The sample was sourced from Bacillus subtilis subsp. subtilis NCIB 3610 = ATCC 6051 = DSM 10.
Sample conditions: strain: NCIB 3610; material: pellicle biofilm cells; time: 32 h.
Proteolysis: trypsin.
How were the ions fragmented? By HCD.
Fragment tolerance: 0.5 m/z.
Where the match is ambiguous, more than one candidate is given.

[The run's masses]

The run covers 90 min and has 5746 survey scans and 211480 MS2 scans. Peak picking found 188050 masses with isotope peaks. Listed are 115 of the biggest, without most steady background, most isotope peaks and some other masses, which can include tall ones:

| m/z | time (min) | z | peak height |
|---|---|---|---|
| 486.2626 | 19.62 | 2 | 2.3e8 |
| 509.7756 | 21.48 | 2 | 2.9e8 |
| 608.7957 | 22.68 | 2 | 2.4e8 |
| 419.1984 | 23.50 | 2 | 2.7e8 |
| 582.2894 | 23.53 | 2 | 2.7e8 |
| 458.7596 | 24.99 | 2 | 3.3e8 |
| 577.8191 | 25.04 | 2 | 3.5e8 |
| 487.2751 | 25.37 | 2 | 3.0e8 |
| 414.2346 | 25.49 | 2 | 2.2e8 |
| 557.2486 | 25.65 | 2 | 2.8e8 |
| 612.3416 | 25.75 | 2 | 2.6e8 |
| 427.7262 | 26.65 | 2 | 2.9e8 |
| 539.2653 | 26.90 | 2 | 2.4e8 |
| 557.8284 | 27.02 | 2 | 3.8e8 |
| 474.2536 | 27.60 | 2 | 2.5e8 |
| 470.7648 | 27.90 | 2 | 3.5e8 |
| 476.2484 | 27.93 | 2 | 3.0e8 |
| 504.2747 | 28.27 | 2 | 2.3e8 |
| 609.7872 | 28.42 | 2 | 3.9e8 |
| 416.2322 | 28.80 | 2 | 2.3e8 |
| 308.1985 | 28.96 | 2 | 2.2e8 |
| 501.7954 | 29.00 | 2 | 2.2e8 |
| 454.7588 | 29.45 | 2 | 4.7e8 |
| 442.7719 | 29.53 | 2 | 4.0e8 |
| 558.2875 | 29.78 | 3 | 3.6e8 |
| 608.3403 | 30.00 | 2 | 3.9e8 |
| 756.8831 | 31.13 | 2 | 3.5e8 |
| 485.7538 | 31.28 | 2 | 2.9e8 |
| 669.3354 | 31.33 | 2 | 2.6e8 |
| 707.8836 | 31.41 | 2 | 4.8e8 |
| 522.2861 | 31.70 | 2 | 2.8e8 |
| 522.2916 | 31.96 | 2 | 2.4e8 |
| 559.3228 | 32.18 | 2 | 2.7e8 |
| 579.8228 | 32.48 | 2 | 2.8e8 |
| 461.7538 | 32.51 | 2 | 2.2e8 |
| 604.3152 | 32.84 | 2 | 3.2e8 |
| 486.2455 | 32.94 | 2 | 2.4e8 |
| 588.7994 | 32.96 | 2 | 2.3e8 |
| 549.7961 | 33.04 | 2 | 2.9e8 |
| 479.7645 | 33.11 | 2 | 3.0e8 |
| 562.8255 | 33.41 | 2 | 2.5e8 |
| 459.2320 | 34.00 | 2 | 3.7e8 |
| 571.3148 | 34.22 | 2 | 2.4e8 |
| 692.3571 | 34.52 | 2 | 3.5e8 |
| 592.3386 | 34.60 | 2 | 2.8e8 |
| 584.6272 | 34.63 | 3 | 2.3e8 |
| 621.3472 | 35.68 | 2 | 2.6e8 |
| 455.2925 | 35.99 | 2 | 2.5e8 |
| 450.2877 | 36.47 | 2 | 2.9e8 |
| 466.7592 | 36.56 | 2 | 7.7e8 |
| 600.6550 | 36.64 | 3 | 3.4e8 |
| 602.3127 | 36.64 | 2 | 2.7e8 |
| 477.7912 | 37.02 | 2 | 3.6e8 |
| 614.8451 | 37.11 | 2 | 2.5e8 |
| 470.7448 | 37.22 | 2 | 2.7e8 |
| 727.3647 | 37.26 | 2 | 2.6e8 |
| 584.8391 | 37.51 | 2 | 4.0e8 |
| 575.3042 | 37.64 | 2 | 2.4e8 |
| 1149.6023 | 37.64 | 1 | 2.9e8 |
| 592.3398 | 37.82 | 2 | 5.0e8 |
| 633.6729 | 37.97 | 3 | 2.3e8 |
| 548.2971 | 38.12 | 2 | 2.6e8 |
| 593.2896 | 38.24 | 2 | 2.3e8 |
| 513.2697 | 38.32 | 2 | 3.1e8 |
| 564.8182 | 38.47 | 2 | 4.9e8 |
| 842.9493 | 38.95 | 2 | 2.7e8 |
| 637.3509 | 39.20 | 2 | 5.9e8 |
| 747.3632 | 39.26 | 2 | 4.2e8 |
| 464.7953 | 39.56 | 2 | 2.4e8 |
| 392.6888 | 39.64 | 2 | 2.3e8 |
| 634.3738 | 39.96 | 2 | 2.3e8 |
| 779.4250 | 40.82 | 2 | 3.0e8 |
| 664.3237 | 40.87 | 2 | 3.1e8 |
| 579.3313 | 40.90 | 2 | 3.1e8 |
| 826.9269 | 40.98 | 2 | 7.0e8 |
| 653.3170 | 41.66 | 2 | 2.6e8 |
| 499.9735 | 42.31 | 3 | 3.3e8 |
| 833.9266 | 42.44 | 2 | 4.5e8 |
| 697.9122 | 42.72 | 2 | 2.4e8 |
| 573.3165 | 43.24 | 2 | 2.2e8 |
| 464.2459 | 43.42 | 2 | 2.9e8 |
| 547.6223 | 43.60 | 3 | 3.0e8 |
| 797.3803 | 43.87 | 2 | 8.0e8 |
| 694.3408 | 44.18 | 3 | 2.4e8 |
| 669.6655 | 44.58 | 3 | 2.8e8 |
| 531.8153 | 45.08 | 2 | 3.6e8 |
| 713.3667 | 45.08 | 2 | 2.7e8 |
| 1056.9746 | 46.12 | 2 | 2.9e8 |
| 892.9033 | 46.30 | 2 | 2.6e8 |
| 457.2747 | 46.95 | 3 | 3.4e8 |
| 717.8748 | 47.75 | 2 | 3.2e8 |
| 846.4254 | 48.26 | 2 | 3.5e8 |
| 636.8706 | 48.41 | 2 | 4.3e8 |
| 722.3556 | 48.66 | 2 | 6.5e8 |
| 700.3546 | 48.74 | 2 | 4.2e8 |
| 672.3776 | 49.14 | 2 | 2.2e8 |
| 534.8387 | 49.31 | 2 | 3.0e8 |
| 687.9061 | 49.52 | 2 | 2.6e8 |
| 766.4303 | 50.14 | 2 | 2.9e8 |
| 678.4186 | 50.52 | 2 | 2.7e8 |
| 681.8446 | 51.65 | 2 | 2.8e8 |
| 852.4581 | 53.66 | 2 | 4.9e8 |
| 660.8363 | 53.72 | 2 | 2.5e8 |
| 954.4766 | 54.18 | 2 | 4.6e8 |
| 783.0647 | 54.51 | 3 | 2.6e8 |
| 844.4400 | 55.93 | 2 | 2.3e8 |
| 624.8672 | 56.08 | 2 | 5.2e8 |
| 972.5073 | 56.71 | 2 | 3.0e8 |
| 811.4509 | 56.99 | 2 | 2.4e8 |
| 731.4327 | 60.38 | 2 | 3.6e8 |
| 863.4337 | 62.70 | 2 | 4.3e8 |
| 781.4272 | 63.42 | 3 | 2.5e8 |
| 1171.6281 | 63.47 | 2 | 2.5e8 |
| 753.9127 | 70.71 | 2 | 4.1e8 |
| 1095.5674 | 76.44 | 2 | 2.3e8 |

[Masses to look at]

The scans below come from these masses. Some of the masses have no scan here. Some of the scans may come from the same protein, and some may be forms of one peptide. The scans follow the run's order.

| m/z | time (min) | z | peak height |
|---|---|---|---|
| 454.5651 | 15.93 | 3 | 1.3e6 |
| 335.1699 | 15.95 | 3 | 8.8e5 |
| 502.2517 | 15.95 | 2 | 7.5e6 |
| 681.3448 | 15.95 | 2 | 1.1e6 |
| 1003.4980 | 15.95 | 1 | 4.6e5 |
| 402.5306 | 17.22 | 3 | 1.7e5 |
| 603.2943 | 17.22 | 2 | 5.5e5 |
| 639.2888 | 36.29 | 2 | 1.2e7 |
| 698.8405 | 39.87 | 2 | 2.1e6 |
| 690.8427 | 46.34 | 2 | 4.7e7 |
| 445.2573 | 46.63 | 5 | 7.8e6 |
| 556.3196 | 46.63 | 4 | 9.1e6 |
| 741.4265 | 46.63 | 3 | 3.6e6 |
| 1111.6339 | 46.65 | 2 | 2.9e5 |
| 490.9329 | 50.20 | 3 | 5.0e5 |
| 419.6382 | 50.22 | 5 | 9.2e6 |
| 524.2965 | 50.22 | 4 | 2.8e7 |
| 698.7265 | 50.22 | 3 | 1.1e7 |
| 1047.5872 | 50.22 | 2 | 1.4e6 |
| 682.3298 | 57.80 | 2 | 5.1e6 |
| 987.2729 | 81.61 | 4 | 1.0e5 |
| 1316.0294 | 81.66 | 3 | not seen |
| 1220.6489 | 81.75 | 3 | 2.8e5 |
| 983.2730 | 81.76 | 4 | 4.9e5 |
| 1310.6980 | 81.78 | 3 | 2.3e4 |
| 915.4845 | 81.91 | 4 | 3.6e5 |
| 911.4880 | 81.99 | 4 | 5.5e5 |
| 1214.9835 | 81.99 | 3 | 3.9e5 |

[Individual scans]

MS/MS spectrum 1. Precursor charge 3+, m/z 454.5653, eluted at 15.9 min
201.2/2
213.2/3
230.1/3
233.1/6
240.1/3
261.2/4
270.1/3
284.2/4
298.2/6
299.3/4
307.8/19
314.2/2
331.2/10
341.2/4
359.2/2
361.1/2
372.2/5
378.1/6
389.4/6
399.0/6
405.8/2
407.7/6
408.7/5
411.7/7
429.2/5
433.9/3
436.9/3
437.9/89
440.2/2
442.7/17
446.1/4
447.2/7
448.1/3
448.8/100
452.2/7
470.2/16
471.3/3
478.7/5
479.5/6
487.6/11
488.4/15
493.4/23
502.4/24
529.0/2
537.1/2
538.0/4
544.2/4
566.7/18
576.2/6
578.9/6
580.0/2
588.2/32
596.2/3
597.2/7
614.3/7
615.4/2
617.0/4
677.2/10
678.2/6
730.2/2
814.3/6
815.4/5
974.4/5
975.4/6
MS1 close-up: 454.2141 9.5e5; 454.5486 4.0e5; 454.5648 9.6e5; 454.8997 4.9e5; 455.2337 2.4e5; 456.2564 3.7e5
Fragment annotation:
precursor-H2O+++: 448.8
y7++: 437.9
y8++: 502.4
y8-H2O++: 493.4
y5++: 307.8
y9++: 566.7
b4-H2O: 470.2
b4: 488.4
y2: 331.2
y5: 614.3
y6++: 389.4
b3-H2O: 341.2
y3: 446.1
y5 iso1: 615.4
b3: 359.2
Match: ETKEPYPADRR, 99%
Source protein: L-Lysine--8-amino-7-oxononanoate transaminase (bioK, P53555)

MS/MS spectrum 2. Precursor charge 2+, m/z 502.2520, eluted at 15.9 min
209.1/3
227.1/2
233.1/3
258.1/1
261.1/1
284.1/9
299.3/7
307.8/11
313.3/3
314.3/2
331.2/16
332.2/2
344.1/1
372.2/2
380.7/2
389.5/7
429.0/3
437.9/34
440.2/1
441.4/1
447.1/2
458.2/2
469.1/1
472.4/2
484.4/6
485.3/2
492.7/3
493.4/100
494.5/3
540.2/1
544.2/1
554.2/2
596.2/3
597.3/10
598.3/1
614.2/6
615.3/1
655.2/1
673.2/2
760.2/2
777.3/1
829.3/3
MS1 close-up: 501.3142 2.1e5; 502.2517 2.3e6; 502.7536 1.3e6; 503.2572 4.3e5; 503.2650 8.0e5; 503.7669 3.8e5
Relative to scan 1, this peptide measures about 358.18 Da lighter. Recurring here: that scan's y2, y5, y5++, y6++ and y7++.
Fragment annotation:
precursor-H2O++: 493.4
y7++: 437.9
y2: 331.2
y5++: 307.8
y5-NH3: 597.3
y6++: 389.5
y5: 614.2
y5-H2O: 596.2
b2-H2O: 209.1
b7: 829.3
y2-H2O: 313.3
b3-H2O: 372.2
y5-NH3 iso1: 598.3
y5 iso1: 615.3
Match: EPYPADRR, 99%
Source protein: L-Lysine--8-amino-7-oxononanoate transaminase (bioK, P53555)

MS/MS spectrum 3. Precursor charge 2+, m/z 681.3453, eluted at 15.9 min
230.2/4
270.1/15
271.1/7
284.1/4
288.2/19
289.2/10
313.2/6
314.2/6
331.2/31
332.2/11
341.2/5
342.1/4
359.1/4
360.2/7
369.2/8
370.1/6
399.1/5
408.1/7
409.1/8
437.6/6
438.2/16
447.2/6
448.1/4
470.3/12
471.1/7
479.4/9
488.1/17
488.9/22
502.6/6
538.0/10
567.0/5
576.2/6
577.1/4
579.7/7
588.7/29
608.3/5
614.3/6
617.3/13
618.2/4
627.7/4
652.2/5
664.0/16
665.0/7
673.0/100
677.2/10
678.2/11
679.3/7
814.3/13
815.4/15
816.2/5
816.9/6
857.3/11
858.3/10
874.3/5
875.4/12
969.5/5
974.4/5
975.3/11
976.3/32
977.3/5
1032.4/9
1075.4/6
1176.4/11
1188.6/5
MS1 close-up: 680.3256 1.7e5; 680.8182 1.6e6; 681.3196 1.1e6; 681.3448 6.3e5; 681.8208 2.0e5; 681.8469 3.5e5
The same neutral mass as scan 1, at another charge and at about the same time. Shared peaks include scan 1's b3, b4, y5 and y7++.
Fragment annotation:
y2 or a3: 331.2
b4: 488.1
y7++: 438.2
y10++: 617.3
b4-H2O: 470.3
y2-H2O: 313.2
y5: 614.3
y7: 874.3
b3-H2O: 341.2
b3: 359.1
Match: ETKEPYPADRR, 98%
Source protein: L-Lysine--8-amino-7-oxononanoate transaminase (bioK, P53555)

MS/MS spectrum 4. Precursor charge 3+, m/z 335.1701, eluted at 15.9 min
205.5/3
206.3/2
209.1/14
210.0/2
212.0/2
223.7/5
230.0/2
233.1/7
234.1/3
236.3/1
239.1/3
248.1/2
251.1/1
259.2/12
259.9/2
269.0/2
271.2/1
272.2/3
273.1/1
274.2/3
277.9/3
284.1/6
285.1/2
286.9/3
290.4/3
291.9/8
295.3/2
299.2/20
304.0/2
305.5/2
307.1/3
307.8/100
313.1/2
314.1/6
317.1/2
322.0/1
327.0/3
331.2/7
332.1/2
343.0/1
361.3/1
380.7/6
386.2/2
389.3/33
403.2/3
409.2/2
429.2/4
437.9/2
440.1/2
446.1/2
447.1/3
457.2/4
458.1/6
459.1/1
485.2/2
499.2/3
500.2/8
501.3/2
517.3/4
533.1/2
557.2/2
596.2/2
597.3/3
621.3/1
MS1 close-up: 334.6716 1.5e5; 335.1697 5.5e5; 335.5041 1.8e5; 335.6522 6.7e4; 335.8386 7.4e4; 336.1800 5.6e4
Same neutral mass as scan 2, at another charge and at about the same time. Recurring here: scan 2's y2, y5++ and y6++.
Fragment annotation:
y5++: 307.8
y6++: 389.3
b2-H2O: 209.1
y4++: 259.2
y2: 331.2
y4: 517.3
Match: EPYPADRR, 99%
Source protein: L-Lysine--8-amino-7-oxononanoate transaminase (bioK, P53555)

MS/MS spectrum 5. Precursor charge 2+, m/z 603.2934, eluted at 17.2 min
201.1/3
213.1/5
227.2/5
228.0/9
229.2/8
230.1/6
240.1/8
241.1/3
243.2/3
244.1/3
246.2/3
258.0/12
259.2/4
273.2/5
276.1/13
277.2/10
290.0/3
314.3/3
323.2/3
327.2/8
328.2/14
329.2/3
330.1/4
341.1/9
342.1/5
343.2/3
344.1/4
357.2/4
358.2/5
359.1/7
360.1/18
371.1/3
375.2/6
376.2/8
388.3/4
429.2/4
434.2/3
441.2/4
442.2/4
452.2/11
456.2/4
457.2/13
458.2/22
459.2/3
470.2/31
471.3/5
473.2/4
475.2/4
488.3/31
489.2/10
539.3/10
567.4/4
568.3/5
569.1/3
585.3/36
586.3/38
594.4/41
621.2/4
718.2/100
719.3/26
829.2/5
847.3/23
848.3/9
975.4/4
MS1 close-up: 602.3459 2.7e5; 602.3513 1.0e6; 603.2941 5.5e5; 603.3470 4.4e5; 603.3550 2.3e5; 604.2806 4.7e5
Compared with scan 1, the neutral mass is about 156.10 Da lighter. Recurring here: that scan's b3 and b4. Shifted by that mass: scan 1's y3 to 290.0 (y2 here), y5 to 458.2 (y4 here).
Fragment annotation:
y6: 718.2
precursor-H2O++: 594.4
b5: 585.3
b4-H2O: 470.2
b4: 488.3
y6 iso1: 719.3
y7: 847.3
y4: 458.2
b4 iso1: 489.2
b3-H2O: 341.1
y7 iso1: 848.3
b3: 359.1
b2-H2O: 213.1
b5-NH3: 568.3
y2-NH3: 273.2
y4-NH3: 441.2
y3-NH3: 344.1
y5: 621.2
y8: 975.4
y2: 290.0
y4 iso1: 459.2
Match: ETKEPYPADR, 99%
Source protein: L-Lysine--8-amino-7-oxononanoate transaminase (bioK, P53555)

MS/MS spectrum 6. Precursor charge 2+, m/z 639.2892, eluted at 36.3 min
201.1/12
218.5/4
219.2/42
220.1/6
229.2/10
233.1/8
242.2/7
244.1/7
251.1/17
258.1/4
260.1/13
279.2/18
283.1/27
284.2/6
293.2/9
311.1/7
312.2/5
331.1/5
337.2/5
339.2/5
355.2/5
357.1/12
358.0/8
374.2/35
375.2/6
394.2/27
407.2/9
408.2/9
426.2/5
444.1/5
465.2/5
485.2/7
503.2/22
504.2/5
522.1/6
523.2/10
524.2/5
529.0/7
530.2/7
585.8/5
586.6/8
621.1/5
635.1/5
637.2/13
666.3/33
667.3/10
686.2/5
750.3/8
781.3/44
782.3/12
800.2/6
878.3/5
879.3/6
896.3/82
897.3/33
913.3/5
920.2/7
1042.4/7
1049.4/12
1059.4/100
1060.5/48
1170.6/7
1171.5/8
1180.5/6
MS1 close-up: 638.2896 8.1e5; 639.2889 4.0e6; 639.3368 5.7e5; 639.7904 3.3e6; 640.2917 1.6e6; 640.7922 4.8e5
Fragment annotation:
y8: 1059.4
y7: 896.3
y8 iso1: 1060.5
y6: 781.3
b2: 219.2
y3: 374.2
y5: 666.3
y7 iso1: 897.3
y4: 503.2
y2: 260.1
y6 iso1: 782.3
b2-H2O: 201.1
y3-NH3: 357.1
y5 iso1: 667.3
y8-NH3: 1042.4
y2-H2O: 242.2
y8++: 530.2
y4-H2O: 485.2
y3 iso1: 375.2
y7-NH3: 879.3
y7-H2O: 878.3
y4 iso1: 504.2
Match: AFYDDYENLK, 99%
Source protein: L-Lysine--8-amino-7-oxononanoate transaminase (bioK, P53555)

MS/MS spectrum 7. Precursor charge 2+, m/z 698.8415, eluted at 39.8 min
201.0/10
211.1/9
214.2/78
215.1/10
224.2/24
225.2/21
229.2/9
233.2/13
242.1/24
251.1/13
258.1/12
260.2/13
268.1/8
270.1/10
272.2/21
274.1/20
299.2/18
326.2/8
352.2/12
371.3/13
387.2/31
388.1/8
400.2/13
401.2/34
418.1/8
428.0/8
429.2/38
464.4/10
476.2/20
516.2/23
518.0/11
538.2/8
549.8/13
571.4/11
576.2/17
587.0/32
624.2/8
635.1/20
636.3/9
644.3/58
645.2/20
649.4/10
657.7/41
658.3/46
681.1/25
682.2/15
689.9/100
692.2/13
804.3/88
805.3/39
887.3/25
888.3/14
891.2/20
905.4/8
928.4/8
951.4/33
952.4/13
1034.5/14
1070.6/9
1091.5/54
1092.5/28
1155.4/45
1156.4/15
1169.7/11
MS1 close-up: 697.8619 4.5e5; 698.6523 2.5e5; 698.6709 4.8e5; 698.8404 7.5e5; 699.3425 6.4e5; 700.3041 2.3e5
Fragment annotation:
precursor-H2O++: 689.9
y7: 804.3
a2: 214.2
y6: 644.3
y10: 1155.4
y7 iso1: 805.3
b4-NH3: 429.2
y8: 951.4
y3: 387.2
b2-H2O: 224.2
b2: 242.1
y4: 516.2
y6 iso1: 645.2
y8++: 476.2
y2: 274.1
b3: 299.2
b5-NH3: 576.2
y10 iso1: 1156.4
y8 iso1: 952.4
y9++: 549.8
a4: 418.1
y3 iso1: 388.1
Match: QLGFM(ox)C(cam)GAELVR, 99%
Source protein: L-Lysine--8-amino-7-oxononanoate transaminase (bioK, P53555)

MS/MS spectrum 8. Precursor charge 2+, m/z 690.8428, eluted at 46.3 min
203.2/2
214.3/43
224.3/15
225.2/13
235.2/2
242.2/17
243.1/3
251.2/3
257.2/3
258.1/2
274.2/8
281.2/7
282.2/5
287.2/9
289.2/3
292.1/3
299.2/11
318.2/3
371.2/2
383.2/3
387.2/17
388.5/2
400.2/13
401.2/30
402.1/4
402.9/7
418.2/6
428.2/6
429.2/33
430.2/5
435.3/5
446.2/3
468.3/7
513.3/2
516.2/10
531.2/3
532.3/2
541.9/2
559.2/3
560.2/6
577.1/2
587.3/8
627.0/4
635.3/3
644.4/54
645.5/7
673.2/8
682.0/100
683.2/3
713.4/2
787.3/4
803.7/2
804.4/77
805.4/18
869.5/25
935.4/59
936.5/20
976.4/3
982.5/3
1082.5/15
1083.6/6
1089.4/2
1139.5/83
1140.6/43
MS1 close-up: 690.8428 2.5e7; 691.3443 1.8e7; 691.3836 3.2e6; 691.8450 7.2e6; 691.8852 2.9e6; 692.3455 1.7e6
Relative to scan 7, the neutral mass is about 16.00 Da lighter. Recurring here: scan 7's b2, b3, y2, y3, y4, y6 and y7. Shifted by that mass, divided by the ion's charge: scan 7's y8 to 935.4, y8++ to 468.3, y9++ to 541.9, y10 to 1139.5.
Fragment annotation:
precursor-H2O++: 682.0
y10: 1139.5
y7: 804.4
y8: 935.4
y6: 644.4
a2: 214.3
y10 iso1: 1140.6
b4-NH3: 429.2
y8 iso1: 936.5
y7 iso1: 805.4
b2: 242.2
y3: 387.2
y9: 1082.5
b2-H2O: 224.3
b3: 299.2
y4: 516.2
y5: 587.3
y2: 274.2
y8++: 468.3
y6 iso1: 645.5
b3-H2O: 281.2
b5-NH3: 560.2
a4: 418.2
b4-H2O: 428.2
y9 iso1: 1083.6
b4-NH3 iso1: 430.2
y7-NH3: 787.3
y11++: 627.0
b4: 446.2
b9-H2O: 976.4
y2-NH3: 257.2
b5: 577.1
y9++: 541.9
b10-H2O: 1089.4
Match: QLGFMC(cam)GAELVR, 99%
Source protein: L-Lysine--8-amino-7-oxononanoate transaminase (bioK, P53555)

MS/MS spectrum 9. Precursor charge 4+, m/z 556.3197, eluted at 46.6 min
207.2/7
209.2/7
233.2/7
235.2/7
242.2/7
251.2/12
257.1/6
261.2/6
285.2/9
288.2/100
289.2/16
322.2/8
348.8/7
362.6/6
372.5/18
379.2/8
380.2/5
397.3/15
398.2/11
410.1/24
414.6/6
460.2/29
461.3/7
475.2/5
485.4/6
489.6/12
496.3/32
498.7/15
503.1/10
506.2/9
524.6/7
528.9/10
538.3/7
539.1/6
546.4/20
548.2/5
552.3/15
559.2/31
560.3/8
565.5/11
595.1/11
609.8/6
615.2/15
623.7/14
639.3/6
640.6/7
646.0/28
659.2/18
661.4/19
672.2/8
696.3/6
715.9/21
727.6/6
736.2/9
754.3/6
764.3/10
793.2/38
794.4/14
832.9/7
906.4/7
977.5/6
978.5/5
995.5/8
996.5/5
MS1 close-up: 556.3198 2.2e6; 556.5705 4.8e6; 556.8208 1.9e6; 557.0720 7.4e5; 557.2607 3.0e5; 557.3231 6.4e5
Fragment annotation:
y2: 288.2
y5: 559.2
y4: 460.2
b17+++: 646.0
y11+++ or b10-H2O+++: 410.1
b12++: 715.9
y10+++: 372.5
b11++: 659.2
y7++: 397.3
b10++: 623.7
y9++: 489.6
b13++: 764.3
y14+++: 528.9
y13++: 736.2
y5 iso1: 560.3
y12++: 672.2
b3: 379.2
b8: 995.5
y6++: 348.8
y8: 906.4
y4 iso1: 461.3
b2: 242.2
b5: 639.3
y6: 696.3
b8 iso1: 996.5
Match: KLHFLLQDLHALPHVGDIR, 99%
Source protein: L-Lysine--8-amino-7-oxononanoate transaminase (bioK, P53555)

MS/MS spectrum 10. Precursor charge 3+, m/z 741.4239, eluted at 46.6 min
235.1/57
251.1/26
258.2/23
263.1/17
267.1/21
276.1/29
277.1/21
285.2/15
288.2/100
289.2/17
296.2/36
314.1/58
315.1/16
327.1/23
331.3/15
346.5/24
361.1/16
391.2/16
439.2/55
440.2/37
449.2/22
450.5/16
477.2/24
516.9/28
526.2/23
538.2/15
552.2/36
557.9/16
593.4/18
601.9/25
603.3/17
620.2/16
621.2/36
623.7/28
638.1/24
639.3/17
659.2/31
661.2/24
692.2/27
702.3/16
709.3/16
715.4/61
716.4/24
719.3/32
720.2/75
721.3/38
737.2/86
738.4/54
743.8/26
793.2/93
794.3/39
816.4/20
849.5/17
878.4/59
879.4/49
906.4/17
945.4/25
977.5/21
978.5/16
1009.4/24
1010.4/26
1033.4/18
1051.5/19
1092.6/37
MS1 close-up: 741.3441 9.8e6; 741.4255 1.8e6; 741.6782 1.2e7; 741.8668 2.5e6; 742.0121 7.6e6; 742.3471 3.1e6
The same neutral mass as scan 9, at another charge and at about the same time. The peaks in common include scan 9's b10++, b11++, b12++, y2 and y8.
Fragment annotation:
y2: 288.2
b12++: 715.4
b11++: 659.2
b10++: 623.7
y17+++: 661.2
b4: 526.2
y9: 977.5
y15++: 849.5
y8: 906.4
y9 iso1: 978.5
y10++: 557.9
Match: KLHFLLQDLHALPHVGDIR, 90%
Source protein: L-Lysine--8-amino-7-oxononanoate transaminase (bioK, P53555)

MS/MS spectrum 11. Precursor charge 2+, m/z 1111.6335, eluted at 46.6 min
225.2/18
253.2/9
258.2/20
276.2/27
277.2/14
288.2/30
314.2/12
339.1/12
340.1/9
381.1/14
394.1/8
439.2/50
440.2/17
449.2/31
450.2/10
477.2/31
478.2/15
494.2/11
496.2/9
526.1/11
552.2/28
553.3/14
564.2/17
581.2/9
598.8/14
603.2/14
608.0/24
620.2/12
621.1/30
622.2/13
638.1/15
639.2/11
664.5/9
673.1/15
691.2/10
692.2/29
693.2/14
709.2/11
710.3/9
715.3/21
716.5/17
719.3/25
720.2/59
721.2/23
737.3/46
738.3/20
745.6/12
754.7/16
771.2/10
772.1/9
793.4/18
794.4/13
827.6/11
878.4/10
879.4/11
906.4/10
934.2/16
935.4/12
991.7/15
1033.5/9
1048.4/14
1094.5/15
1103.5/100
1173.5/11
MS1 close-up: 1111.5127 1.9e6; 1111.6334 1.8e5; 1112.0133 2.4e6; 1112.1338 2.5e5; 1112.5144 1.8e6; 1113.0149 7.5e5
The same neutral mass as scan 10, at another charge and at about the same time. Recurring here: that scan's b4, y2 and y8.
Fragment annotation:
precursor-NH3++: 1103.5
y2: 288.2
b2-NH3: 225.2
y7: 793.4
b4: 526.1
y8: 906.4
Match: KLHFLLQDLHALPHVGDIR, 90%
Source protein: L-Lysine--8-amino-7-oxononanoate transaminase (bioK, P53555)

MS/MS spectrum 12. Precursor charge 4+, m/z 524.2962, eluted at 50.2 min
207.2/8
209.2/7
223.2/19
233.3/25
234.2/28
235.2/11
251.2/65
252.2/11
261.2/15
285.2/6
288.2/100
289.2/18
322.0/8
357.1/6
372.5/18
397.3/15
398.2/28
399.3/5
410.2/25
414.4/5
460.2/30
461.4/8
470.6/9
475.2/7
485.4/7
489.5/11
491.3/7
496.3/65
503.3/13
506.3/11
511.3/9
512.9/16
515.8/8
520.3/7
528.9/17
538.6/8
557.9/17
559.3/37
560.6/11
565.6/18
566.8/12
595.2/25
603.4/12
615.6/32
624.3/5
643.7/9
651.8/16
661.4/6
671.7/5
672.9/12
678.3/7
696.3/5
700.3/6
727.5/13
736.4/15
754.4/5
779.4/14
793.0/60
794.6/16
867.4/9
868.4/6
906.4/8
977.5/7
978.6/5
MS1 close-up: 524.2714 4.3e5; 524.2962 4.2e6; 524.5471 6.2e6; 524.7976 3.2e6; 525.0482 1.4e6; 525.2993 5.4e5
Against scan 9, the neutral mass is about 128.09 Da lighter. Recurring here: that scan's y2, y4, y5, y6, y8, y9++ and y14+++. Moved by the same mass, divided by the ion's charge: that scan's b3 to 251.2 (b2 here), b5 to 511.3 (b4 here), b8 to 867.4 (b7 here), y13++ to 671.7 (y12++ here).
Fragment annotation:
y2: 288.2
b2: 251.2
y5: 559.3
y16+++: 615.6
y4: 460.2
b3: 398.2
y11+++: 410.2
a2: 223.2
y14+++: 528.9
y10++: 557.9
b13+++: 512.9
y7++ or b10+++: 397.3
y9++: 489.5
b4: 511.3
b7: 867.4
y8: 906.4
y4 iso1: 461.4
y9: 977.5
y6-H2O: 678.3
b3 iso1: 399.3
y6: 696.3
b5: 624.3
y12++: 671.7
y9 iso1: 978.6
Match: LHFLLQDLHALPHVGDIR, 99%
Source protein: L-Lysine--8-amino-7-oxononanoate transaminase (bioK, P53555)

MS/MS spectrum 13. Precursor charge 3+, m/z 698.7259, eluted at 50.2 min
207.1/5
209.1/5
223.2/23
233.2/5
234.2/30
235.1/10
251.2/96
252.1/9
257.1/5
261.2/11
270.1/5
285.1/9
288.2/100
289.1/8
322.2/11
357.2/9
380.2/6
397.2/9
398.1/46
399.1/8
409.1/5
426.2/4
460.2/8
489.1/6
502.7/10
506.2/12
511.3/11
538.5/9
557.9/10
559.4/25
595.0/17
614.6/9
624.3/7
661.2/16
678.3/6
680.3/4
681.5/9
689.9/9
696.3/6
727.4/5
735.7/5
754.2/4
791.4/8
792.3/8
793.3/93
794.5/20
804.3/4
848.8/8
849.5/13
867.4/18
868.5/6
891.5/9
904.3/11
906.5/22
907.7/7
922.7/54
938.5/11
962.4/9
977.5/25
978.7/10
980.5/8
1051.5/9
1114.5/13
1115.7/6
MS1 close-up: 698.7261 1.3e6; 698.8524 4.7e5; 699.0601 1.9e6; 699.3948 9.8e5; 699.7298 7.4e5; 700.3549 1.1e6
The same neutral mass as scan 12, in a different charge state and at about the same time. Shared peaks include scan 12's b7, y2, y4, y6, y8, y9, y9++ and y10++.
Fragment annotation:
y2: 288.2
b2: 251.2
y7: 793.3
y16++: 922.7
b3: 398.1
y9: 977.5
b9++ or y5: 559.4
a2: 223.2
y8: 906.5
y7 iso1: 794.5
b7: 867.4
b10++: 595.0
y17+++: 661.2
y10: 1114.5
b4: 511.3
b16++: 904.3
y10++: 557.9
y11++: 614.6
y7++ or b10+++: 397.2
y4: 460.2
b3 iso1: 399.1
b8: 980.5
b5: 624.3
b7 iso1: 868.5
y6: 696.3
b3-H2O: 380.2
y10 iso1: 1115.7
y9++: 489.1
y6-H2O: 678.3
b2-H2O: 233.2
y2-H2O: 270.1
y13++: 735.7
Match: LHFLLQDLHALPHVGDIR, 99%
Source protein: L-Lysine--8-amino-7-oxononanoate transaminase (bioK, P53555)

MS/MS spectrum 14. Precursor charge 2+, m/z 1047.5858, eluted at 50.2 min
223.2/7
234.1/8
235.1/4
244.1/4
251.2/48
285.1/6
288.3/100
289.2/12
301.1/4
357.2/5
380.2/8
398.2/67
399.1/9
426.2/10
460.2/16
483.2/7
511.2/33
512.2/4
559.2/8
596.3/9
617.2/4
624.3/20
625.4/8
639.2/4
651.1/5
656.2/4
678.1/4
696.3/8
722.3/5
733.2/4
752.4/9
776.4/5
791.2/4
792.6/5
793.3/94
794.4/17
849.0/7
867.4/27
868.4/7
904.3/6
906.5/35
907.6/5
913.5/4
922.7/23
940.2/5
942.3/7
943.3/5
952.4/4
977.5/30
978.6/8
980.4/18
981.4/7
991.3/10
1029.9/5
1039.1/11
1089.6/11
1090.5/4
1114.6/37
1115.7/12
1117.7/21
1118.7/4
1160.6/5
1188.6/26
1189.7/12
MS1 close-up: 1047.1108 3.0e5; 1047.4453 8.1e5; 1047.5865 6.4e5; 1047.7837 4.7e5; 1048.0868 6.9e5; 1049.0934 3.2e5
The same neutral mass as scan 13, in a different charge state and at about the same time. The peaks in common include scan 13's y2, y4, y6, y7, y8, y9, y10 and y16++.
Fragment annotation:
y2: 288.3
y7: 793.3
b3: 398.2
b2: 251.2
y10: 1114.6
y8: 906.5
b4: 511.2
y9: 977.5
b7: 867.4
b10: 1188.6
y16++: 922.7
b9: 1117.7
b5: 624.3
b8: 980.4
y7 iso1: 794.4
y4: 460.2
b10 iso1: 1189.7
y10 iso1: 1115.7
a9: 1089.6
y17++: 991.3
b3 iso1: 399.1
a5: 596.3
b6: 752.4
b2-NH3: 234.1
b5 iso1: 625.4
y5: 559.2
b3-H2O: 380.2
y9 iso1: 978.6
y6: 696.3
y15++: 849.0
b8 iso1: 981.4
b7 iso1: 868.4
a2: 223.2
y8 iso1: 907.6
y14++: 792.6
y7-NH3: 776.4
a10: 1160.6
b4 iso1: 512.2
b9 iso1: 1118.7
y16-H2O++: 913.5
Match: LHFLLQDLHALPHVGDIR, 99%
Source protein: L-Lysine--8-amino-7-oxononanoate transaminase (bioK, P53555)

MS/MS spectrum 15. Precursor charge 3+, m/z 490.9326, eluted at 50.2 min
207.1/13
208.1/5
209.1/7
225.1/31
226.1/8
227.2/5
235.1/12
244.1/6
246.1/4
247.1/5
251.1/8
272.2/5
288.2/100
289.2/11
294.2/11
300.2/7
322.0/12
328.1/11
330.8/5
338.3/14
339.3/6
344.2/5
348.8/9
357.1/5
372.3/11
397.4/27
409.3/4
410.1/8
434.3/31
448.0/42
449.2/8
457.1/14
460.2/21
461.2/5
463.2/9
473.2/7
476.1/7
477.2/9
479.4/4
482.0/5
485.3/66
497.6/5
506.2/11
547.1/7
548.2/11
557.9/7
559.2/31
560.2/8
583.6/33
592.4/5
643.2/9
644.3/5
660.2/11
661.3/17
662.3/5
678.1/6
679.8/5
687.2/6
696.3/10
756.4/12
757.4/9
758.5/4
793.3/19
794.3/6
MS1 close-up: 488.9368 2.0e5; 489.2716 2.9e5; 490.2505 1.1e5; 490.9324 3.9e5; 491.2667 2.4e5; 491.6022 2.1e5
Compared with scan 12, this peptide measures about 623.38 Da lighter. The two peak together, so the shorter may have broken off the longer in the ion source. Shared peaks include that scan's y2, y4, y5, y6 and y10++. Moved by the same mass: scan 12's b7 to 244.1 (b2 here).
Fragment annotation:
y2: 288.2
y5: 559.2
y7++: 397.4
y4: 460.2
y7: 793.3
b8++: 457.1
y10+++: 372.3
b9++: 506.2
b5-NH3: 548.2
y6: 696.3
b4-NH3: 477.2
y6++: 348.8
y5 iso1: 560.2
b4-H2O: 476.1
y10++: 557.9
y7 iso1: 794.3
b2: 244.1
b3: 357.1
b11++: 592.4
y4 iso1: 461.2
Match: QDLHALPHVGDIR, 99%
Source protein: L-Lysine--8-amino-7-oxononanoate transaminase (bioK, P53555)

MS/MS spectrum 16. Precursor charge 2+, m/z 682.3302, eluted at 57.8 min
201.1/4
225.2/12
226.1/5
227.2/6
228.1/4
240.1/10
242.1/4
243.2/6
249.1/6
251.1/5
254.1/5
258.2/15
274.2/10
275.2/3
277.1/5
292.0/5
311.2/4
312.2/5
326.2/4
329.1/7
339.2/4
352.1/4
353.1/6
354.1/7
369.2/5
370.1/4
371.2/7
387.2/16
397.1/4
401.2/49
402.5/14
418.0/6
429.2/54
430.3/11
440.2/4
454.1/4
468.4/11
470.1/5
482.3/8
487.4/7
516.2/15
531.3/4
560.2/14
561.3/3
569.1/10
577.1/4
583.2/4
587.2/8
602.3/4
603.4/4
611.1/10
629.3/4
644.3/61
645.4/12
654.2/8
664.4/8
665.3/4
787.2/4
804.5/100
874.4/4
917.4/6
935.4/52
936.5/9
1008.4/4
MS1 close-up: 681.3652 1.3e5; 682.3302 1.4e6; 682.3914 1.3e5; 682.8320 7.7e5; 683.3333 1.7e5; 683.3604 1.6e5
Compared with scan 8, the neutral mass is about 17.03 Da lighter. The peaks in common include scan 8's y2, y3, y4, y5, y6, y7, y8 and y8++. Moved by the same mass: that scan's b2 to 225.2, b4 to 429.2, b5 to 560.2.
Fragment annotation:
y7: 804.5
y6: 644.3
b4: 429.2
y8: 935.4
a4: 401.2
y3: 387.2
y4: 516.2
b5: 560.2
y6 iso1: 645.4
b2: 225.2
b4 iso1: 430.3
y8++: 468.4
y2: 274.2
y8 iso1: 936.5
y5: 587.2
y8-H2O: 917.4
a3: 254.1
b5 iso1: 561.3
Match: (pyro)-QLGFMC(cam)GAELVR, 99%
Source protein: L-Lysine--8-amino-7-oxononanoate transaminase (bioK, P53555)

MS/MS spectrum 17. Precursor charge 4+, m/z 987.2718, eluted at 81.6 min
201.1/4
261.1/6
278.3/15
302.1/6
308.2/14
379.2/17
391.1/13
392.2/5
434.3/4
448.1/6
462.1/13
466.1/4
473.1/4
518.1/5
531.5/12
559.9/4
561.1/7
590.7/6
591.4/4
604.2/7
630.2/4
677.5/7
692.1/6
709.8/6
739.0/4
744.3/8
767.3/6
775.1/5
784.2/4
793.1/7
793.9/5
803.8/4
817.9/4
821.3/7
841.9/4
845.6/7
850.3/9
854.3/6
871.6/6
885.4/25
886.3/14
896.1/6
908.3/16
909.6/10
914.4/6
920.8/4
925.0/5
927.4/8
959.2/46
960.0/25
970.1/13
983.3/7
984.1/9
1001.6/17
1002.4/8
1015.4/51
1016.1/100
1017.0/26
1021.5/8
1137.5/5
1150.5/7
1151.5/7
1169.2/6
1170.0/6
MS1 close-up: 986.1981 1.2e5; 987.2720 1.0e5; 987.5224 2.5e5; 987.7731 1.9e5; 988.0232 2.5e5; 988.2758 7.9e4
Fragment annotation:
y19++ or b18++: 1015.4
y18++ or b17++: 959.2
b16++: 885.4
y8: 908.3
y3: 391.1
y4: 462.1
b15++: 850.3
b13++: 744.3
y9: 1021.5
y7: 821.3
y10: 1150.5
b21++: 1169.2
y2-NH3: 261.1
b5++: 302.1
y3 iso1: 392.2
Match: M(ox)RELGMLTRPLGDVIAFLPPLASTAEELSEMVAIMK, 70%; alternatively MRELGM(ox)LTRPLGDVIAFLPPLASTAEELSEMVAIMK, 25%
Localization is not certain.
Source protein: L-Lysine--8-amino-7-oxononanoate transaminase (bioK, P53555)

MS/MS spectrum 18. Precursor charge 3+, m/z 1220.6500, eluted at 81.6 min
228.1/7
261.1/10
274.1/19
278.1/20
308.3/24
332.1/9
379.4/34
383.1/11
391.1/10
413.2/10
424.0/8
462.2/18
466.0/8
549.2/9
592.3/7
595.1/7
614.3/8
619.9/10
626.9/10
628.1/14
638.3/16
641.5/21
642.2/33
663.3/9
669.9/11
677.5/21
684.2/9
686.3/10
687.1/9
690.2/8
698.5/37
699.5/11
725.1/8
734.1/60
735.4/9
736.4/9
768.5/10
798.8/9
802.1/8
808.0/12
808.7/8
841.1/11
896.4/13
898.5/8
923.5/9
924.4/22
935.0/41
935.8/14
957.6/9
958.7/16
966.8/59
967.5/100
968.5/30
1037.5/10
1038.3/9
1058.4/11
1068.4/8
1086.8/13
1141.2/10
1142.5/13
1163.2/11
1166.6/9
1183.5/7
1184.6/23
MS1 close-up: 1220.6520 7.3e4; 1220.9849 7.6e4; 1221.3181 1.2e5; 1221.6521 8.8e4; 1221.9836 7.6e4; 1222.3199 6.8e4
Fragment annotation:
y18++: 967.5
b14++: 734.1
b13++: 698.5
b12++: 642.2
y8: 924.4
y2: 278.1
y4: 462.2
y9: 1037.5
b4-H2O: 413.2
y2-NH3: 261.1
y3: 391.1
y10: 1166.6
b10: 1068.4
b8: 898.5
b11++: 592.3
b11: 1183.5
Match: ELGMLTRPLGDVIAFLPPLASTAEELSEM(ox)VAIMK with an M+1 precursor, 90%
Source protein: L-Lysine--8-amino-7-oxononanoate transaminase (bioK, P53555)

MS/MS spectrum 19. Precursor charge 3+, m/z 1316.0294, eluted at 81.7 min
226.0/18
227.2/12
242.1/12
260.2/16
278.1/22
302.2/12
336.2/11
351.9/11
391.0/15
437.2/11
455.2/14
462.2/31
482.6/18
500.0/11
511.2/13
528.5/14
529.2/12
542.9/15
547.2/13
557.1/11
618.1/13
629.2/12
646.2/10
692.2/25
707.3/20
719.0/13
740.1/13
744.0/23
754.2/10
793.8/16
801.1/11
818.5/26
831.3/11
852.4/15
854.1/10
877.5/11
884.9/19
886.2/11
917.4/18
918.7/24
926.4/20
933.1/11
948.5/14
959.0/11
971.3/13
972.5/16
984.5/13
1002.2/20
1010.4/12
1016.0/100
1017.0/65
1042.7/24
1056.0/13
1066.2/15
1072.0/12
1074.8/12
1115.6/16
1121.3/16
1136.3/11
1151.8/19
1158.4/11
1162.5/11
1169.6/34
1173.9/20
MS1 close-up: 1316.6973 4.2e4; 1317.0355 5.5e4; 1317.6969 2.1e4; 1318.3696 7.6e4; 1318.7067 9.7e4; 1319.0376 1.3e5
Fragment annotation:
y19++ or b18++: 1016.0
b21++: 1169.6
y4: 462.2
y6: 692.2
b13++: 744.0
y2: 278.1
y3: 391.0
b8: 948.5
b4-NH3: 529.2
b5++: 302.2
y18++ or b17++: 959.0
Match: M(ox)RELGMLTRPLGDVIAFLPPLASTAEELSEMVAIMK, 65%; alternatively MRELGM(ox)LTRPLGDVIAFLPPLASTAEELSEMVAIMK, 20%
Localization is not certain.
Source protein: L-Lysine--8-amino-7-oxononanoate transaminase (bioK, P53555)

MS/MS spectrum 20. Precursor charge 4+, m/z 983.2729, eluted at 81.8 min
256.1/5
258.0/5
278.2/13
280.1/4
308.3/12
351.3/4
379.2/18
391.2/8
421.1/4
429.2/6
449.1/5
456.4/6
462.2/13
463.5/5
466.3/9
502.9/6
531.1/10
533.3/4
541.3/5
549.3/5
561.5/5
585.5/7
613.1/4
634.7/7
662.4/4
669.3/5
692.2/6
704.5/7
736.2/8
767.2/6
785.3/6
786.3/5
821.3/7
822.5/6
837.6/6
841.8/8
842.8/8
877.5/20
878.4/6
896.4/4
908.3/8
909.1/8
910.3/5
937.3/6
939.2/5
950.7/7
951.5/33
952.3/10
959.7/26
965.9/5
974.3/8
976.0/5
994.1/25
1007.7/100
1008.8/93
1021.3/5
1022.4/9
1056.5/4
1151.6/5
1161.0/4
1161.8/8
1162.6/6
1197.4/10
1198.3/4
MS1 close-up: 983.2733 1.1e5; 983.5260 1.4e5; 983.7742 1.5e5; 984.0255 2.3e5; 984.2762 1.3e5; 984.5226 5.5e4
Fragment annotation:
b18++: 1007.7
b17++: 951.5
b16++: 877.5
y4: 462.2
y2: 278.2
y3: 391.2
b13++: 736.2
y8: 908.3
y7: 821.3
y6: 692.2
Match: MRELGMLTRPLGDVIAFLPPLASTAEELSEMVAIMK, 90%
Source protein: L-Lysine--8-amino-7-oxononanoate transaminase (bioK, P53555)

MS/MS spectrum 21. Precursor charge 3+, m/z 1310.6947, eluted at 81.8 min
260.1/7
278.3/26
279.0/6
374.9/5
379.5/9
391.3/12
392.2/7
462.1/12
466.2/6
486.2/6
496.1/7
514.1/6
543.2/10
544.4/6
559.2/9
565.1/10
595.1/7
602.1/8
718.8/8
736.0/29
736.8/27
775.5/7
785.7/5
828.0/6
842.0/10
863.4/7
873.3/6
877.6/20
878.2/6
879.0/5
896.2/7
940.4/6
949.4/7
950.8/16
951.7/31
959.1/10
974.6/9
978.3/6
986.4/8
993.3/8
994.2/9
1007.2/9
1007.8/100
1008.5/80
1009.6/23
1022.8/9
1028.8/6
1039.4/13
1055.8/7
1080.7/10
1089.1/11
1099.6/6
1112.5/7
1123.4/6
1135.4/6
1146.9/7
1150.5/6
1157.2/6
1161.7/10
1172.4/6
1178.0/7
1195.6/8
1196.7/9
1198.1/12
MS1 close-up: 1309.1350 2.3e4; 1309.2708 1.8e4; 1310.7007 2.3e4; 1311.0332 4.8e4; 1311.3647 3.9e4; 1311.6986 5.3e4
The same neutral mass as scan 20, in a different charge state and at about the same time. The peaks in common include scan 20's b13++, b16++, b18++, y2 and y3.
Fragment annotation:
b18++: 1007.8
b28+++: 1008.5
b13++: 736.0
y2: 278.3
b16++: 877.6
y3: 391.3
y20++: 1089.1
y18++: 959.1
b15++: 842.0
b22++: 1196.7
b14++: 785.7
Match: MRELGMLTRPLGDVIAFLPPLASTAEELSEMVAIMK, 90%
Source protein: L-Lysine--8-amino-7-oxononanoate transaminase (bioK, P53555)

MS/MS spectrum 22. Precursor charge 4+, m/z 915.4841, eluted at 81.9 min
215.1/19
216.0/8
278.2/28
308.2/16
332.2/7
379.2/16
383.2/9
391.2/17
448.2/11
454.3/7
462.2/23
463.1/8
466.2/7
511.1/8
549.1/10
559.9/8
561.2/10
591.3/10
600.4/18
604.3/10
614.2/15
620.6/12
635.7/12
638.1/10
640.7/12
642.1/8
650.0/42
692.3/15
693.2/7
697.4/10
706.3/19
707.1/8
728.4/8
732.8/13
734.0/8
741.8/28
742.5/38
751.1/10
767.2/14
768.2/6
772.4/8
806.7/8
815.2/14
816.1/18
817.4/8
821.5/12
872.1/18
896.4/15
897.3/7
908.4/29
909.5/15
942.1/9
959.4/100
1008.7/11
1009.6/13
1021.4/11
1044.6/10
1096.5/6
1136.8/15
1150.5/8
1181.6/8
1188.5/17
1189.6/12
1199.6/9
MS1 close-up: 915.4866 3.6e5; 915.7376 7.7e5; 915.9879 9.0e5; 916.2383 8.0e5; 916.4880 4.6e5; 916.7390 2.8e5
Compared with scan 21, this peptide measures about 271.15 Da lighter. Recurring here: scan 21's y2, y3 and y18++. Shifted by that mass, divided by the ion's charge: scan 21's b13++ to 600.4 (b11++ here), b14++ to 650.0 (b12++ here), b15++ to 706.3 (b13++ here), b16++ to 741.8 (b14++ here), b18++ to 872.1 (b16++ here).
Fragment annotation:
y18++: 959.4
b12++: 650.0
y8: 908.4
b14++: 741.8
y2: 278.2
y4: 462.2
b13++: 706.3
a2: 215.1
b16++: 872.1
b11++: 600.4
y3: 391.2
y8 iso1: 909.5
b8-H2O: 896.4
y6: 692.3
b9-H2O: 1009.6
y7: 821.5
y9: 1021.4
y5: 561.2
b11: 1199.6
y10: 1150.5
y4 iso1: 463.1
y6 iso1: 693.2
Match: ELGM(ox)LTRPLGDVIAFLPPLASTAEELSEMVAIMK, 99%
Source protein: L-Lysine--8-amino-7-oxononanoate transaminase (bioK, P53555)

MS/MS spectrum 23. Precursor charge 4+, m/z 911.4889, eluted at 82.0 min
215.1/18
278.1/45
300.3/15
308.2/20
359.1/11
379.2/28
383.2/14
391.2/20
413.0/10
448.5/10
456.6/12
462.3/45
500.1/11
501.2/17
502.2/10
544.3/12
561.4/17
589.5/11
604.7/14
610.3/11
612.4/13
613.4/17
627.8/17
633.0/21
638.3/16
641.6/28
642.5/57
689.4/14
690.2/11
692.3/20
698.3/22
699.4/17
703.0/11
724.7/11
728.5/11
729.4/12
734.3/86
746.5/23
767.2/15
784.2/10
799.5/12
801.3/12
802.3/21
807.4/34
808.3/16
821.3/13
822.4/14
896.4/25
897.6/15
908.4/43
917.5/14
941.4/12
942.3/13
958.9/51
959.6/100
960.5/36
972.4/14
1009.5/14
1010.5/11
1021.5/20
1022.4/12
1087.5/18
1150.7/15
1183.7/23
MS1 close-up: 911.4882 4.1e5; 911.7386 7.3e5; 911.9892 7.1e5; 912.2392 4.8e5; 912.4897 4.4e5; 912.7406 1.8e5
Compared with scan 22, this peptide measures about 15.98 Da lighter. The peaks in common include that scan's y2, y3, y4, y5, y6, y7, y8 and y9. Shifted by that mass, divided by the ion's charge: scan 22's b11 to 1183.7, b13++ to 698.3, b14++ to 734.3.
Fragment annotation:
b14++: 734.3
y18++: 958.9
y2: 278.1
y4: 462.3
y8: 908.4
b15++: 807.4
b11: 1183.7
b13++: 698.3
y6: 692.3
y9: 1021.5
y3: 391.2
a2: 215.1
y5: 561.4
b3: 300.3
y7: 821.3
b5: 544.3
y9 iso1: 1022.4
b7: 801.3
Match: ELGMLTRPLGDVIAFLPPLASTAEELSEMVAIMK, 99%
Source protein: L-Lysine--8-amino-7-oxononanoate transaminase (bioK, P53555)

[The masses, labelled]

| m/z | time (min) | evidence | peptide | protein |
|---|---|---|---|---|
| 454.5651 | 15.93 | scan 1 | ETKEPYPADRR | bioK |
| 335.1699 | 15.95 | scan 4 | EPYPADRR | bioK |
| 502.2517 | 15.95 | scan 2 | EPYPADRR | bioK |
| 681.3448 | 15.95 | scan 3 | ETKEPYPADRR | bioK |
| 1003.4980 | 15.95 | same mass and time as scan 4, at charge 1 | EPYPADRR | bioK |
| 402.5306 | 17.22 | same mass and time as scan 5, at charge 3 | ETKEPYPADR | bioK |
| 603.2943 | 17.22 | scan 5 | ETKEPYPADR | bioK |
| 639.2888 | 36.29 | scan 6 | AFYDDYENLK | bioK |
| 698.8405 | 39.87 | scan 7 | QLGFM(ox)C(cam)GAELVR | bioK |
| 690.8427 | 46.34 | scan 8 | QLGFMC(cam)GAELVR | bioK |
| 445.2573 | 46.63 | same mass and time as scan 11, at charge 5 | KLHFLLQDLHALPHVGDIR | bioK |
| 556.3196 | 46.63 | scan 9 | KLHFLLQDLHALPHVGDIR | bioK |
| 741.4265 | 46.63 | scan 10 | KLHFLLQDLHALPHVGDIR | bioK |
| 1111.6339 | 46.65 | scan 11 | KLHFLLQDLHALPHVGDIR | bioK |
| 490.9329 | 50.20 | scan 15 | QDLHALPHVGDIR | bioK |
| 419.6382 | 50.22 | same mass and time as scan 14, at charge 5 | LHFLLQDLHALPHVGDIR | bioK |
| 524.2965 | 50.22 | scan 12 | LHFLLQDLHALPHVGDIR | bioK |
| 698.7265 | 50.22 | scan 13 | LHFLLQDLHALPHVGDIR | bioK |
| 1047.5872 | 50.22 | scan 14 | LHFLLQDLHALPHVGDIR | bioK |
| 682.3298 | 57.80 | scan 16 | (pyro)-QLGFMC(cam)GAELVR | bioK |
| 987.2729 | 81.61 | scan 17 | M(ox)RELGMLTRPLGDVIAFLPPLASTAEELSEMVAIMK (site uncertain) | bioK |
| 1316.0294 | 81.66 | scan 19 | M(ox)RELGMLTRPLGDVIAFLPPLASTAEELSEMVAIMK (site uncertain) | bioK |
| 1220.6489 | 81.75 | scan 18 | ELGMLTRPLGDVIAFLPPLASTAEELSEM(ox)VAIMK with an M+1 precursor | bioK |
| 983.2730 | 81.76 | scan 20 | MRELGMLTRPLGDVIAFLPPLASTAEELSEMVAIMK | bioK |
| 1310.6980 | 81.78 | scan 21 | MRELGMLTRPLGDVIAFLPPLASTAEELSEMVAIMK | bioK |
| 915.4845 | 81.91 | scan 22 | ELGM(ox)LTRPLGDVIAFLPPLASTAEELSEMVAIMK | bioK |
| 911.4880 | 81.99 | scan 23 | ELGMLTRPLGDVIAFLPPLASTAEELSEMVAIMK | bioK |
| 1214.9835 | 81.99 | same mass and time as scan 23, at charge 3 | ELGMLTRPLGDVIAFLPPLASTAEELSEMVAIMK | bioK |

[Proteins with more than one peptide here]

- Scans 1, 2, 3, 4, 5, 6, 7, 8, 9, 10, 11, 12, 13, 14, 15, 16, 17, 18, 19, 20, 21, 22 and 23: 10 peptides of L-Lysine--8-amino-7-oxononanoate transaminase (bioK, P53555). These scans cover residues 301-310, 350-380, 383-393 and 402-437 of its 448 residues.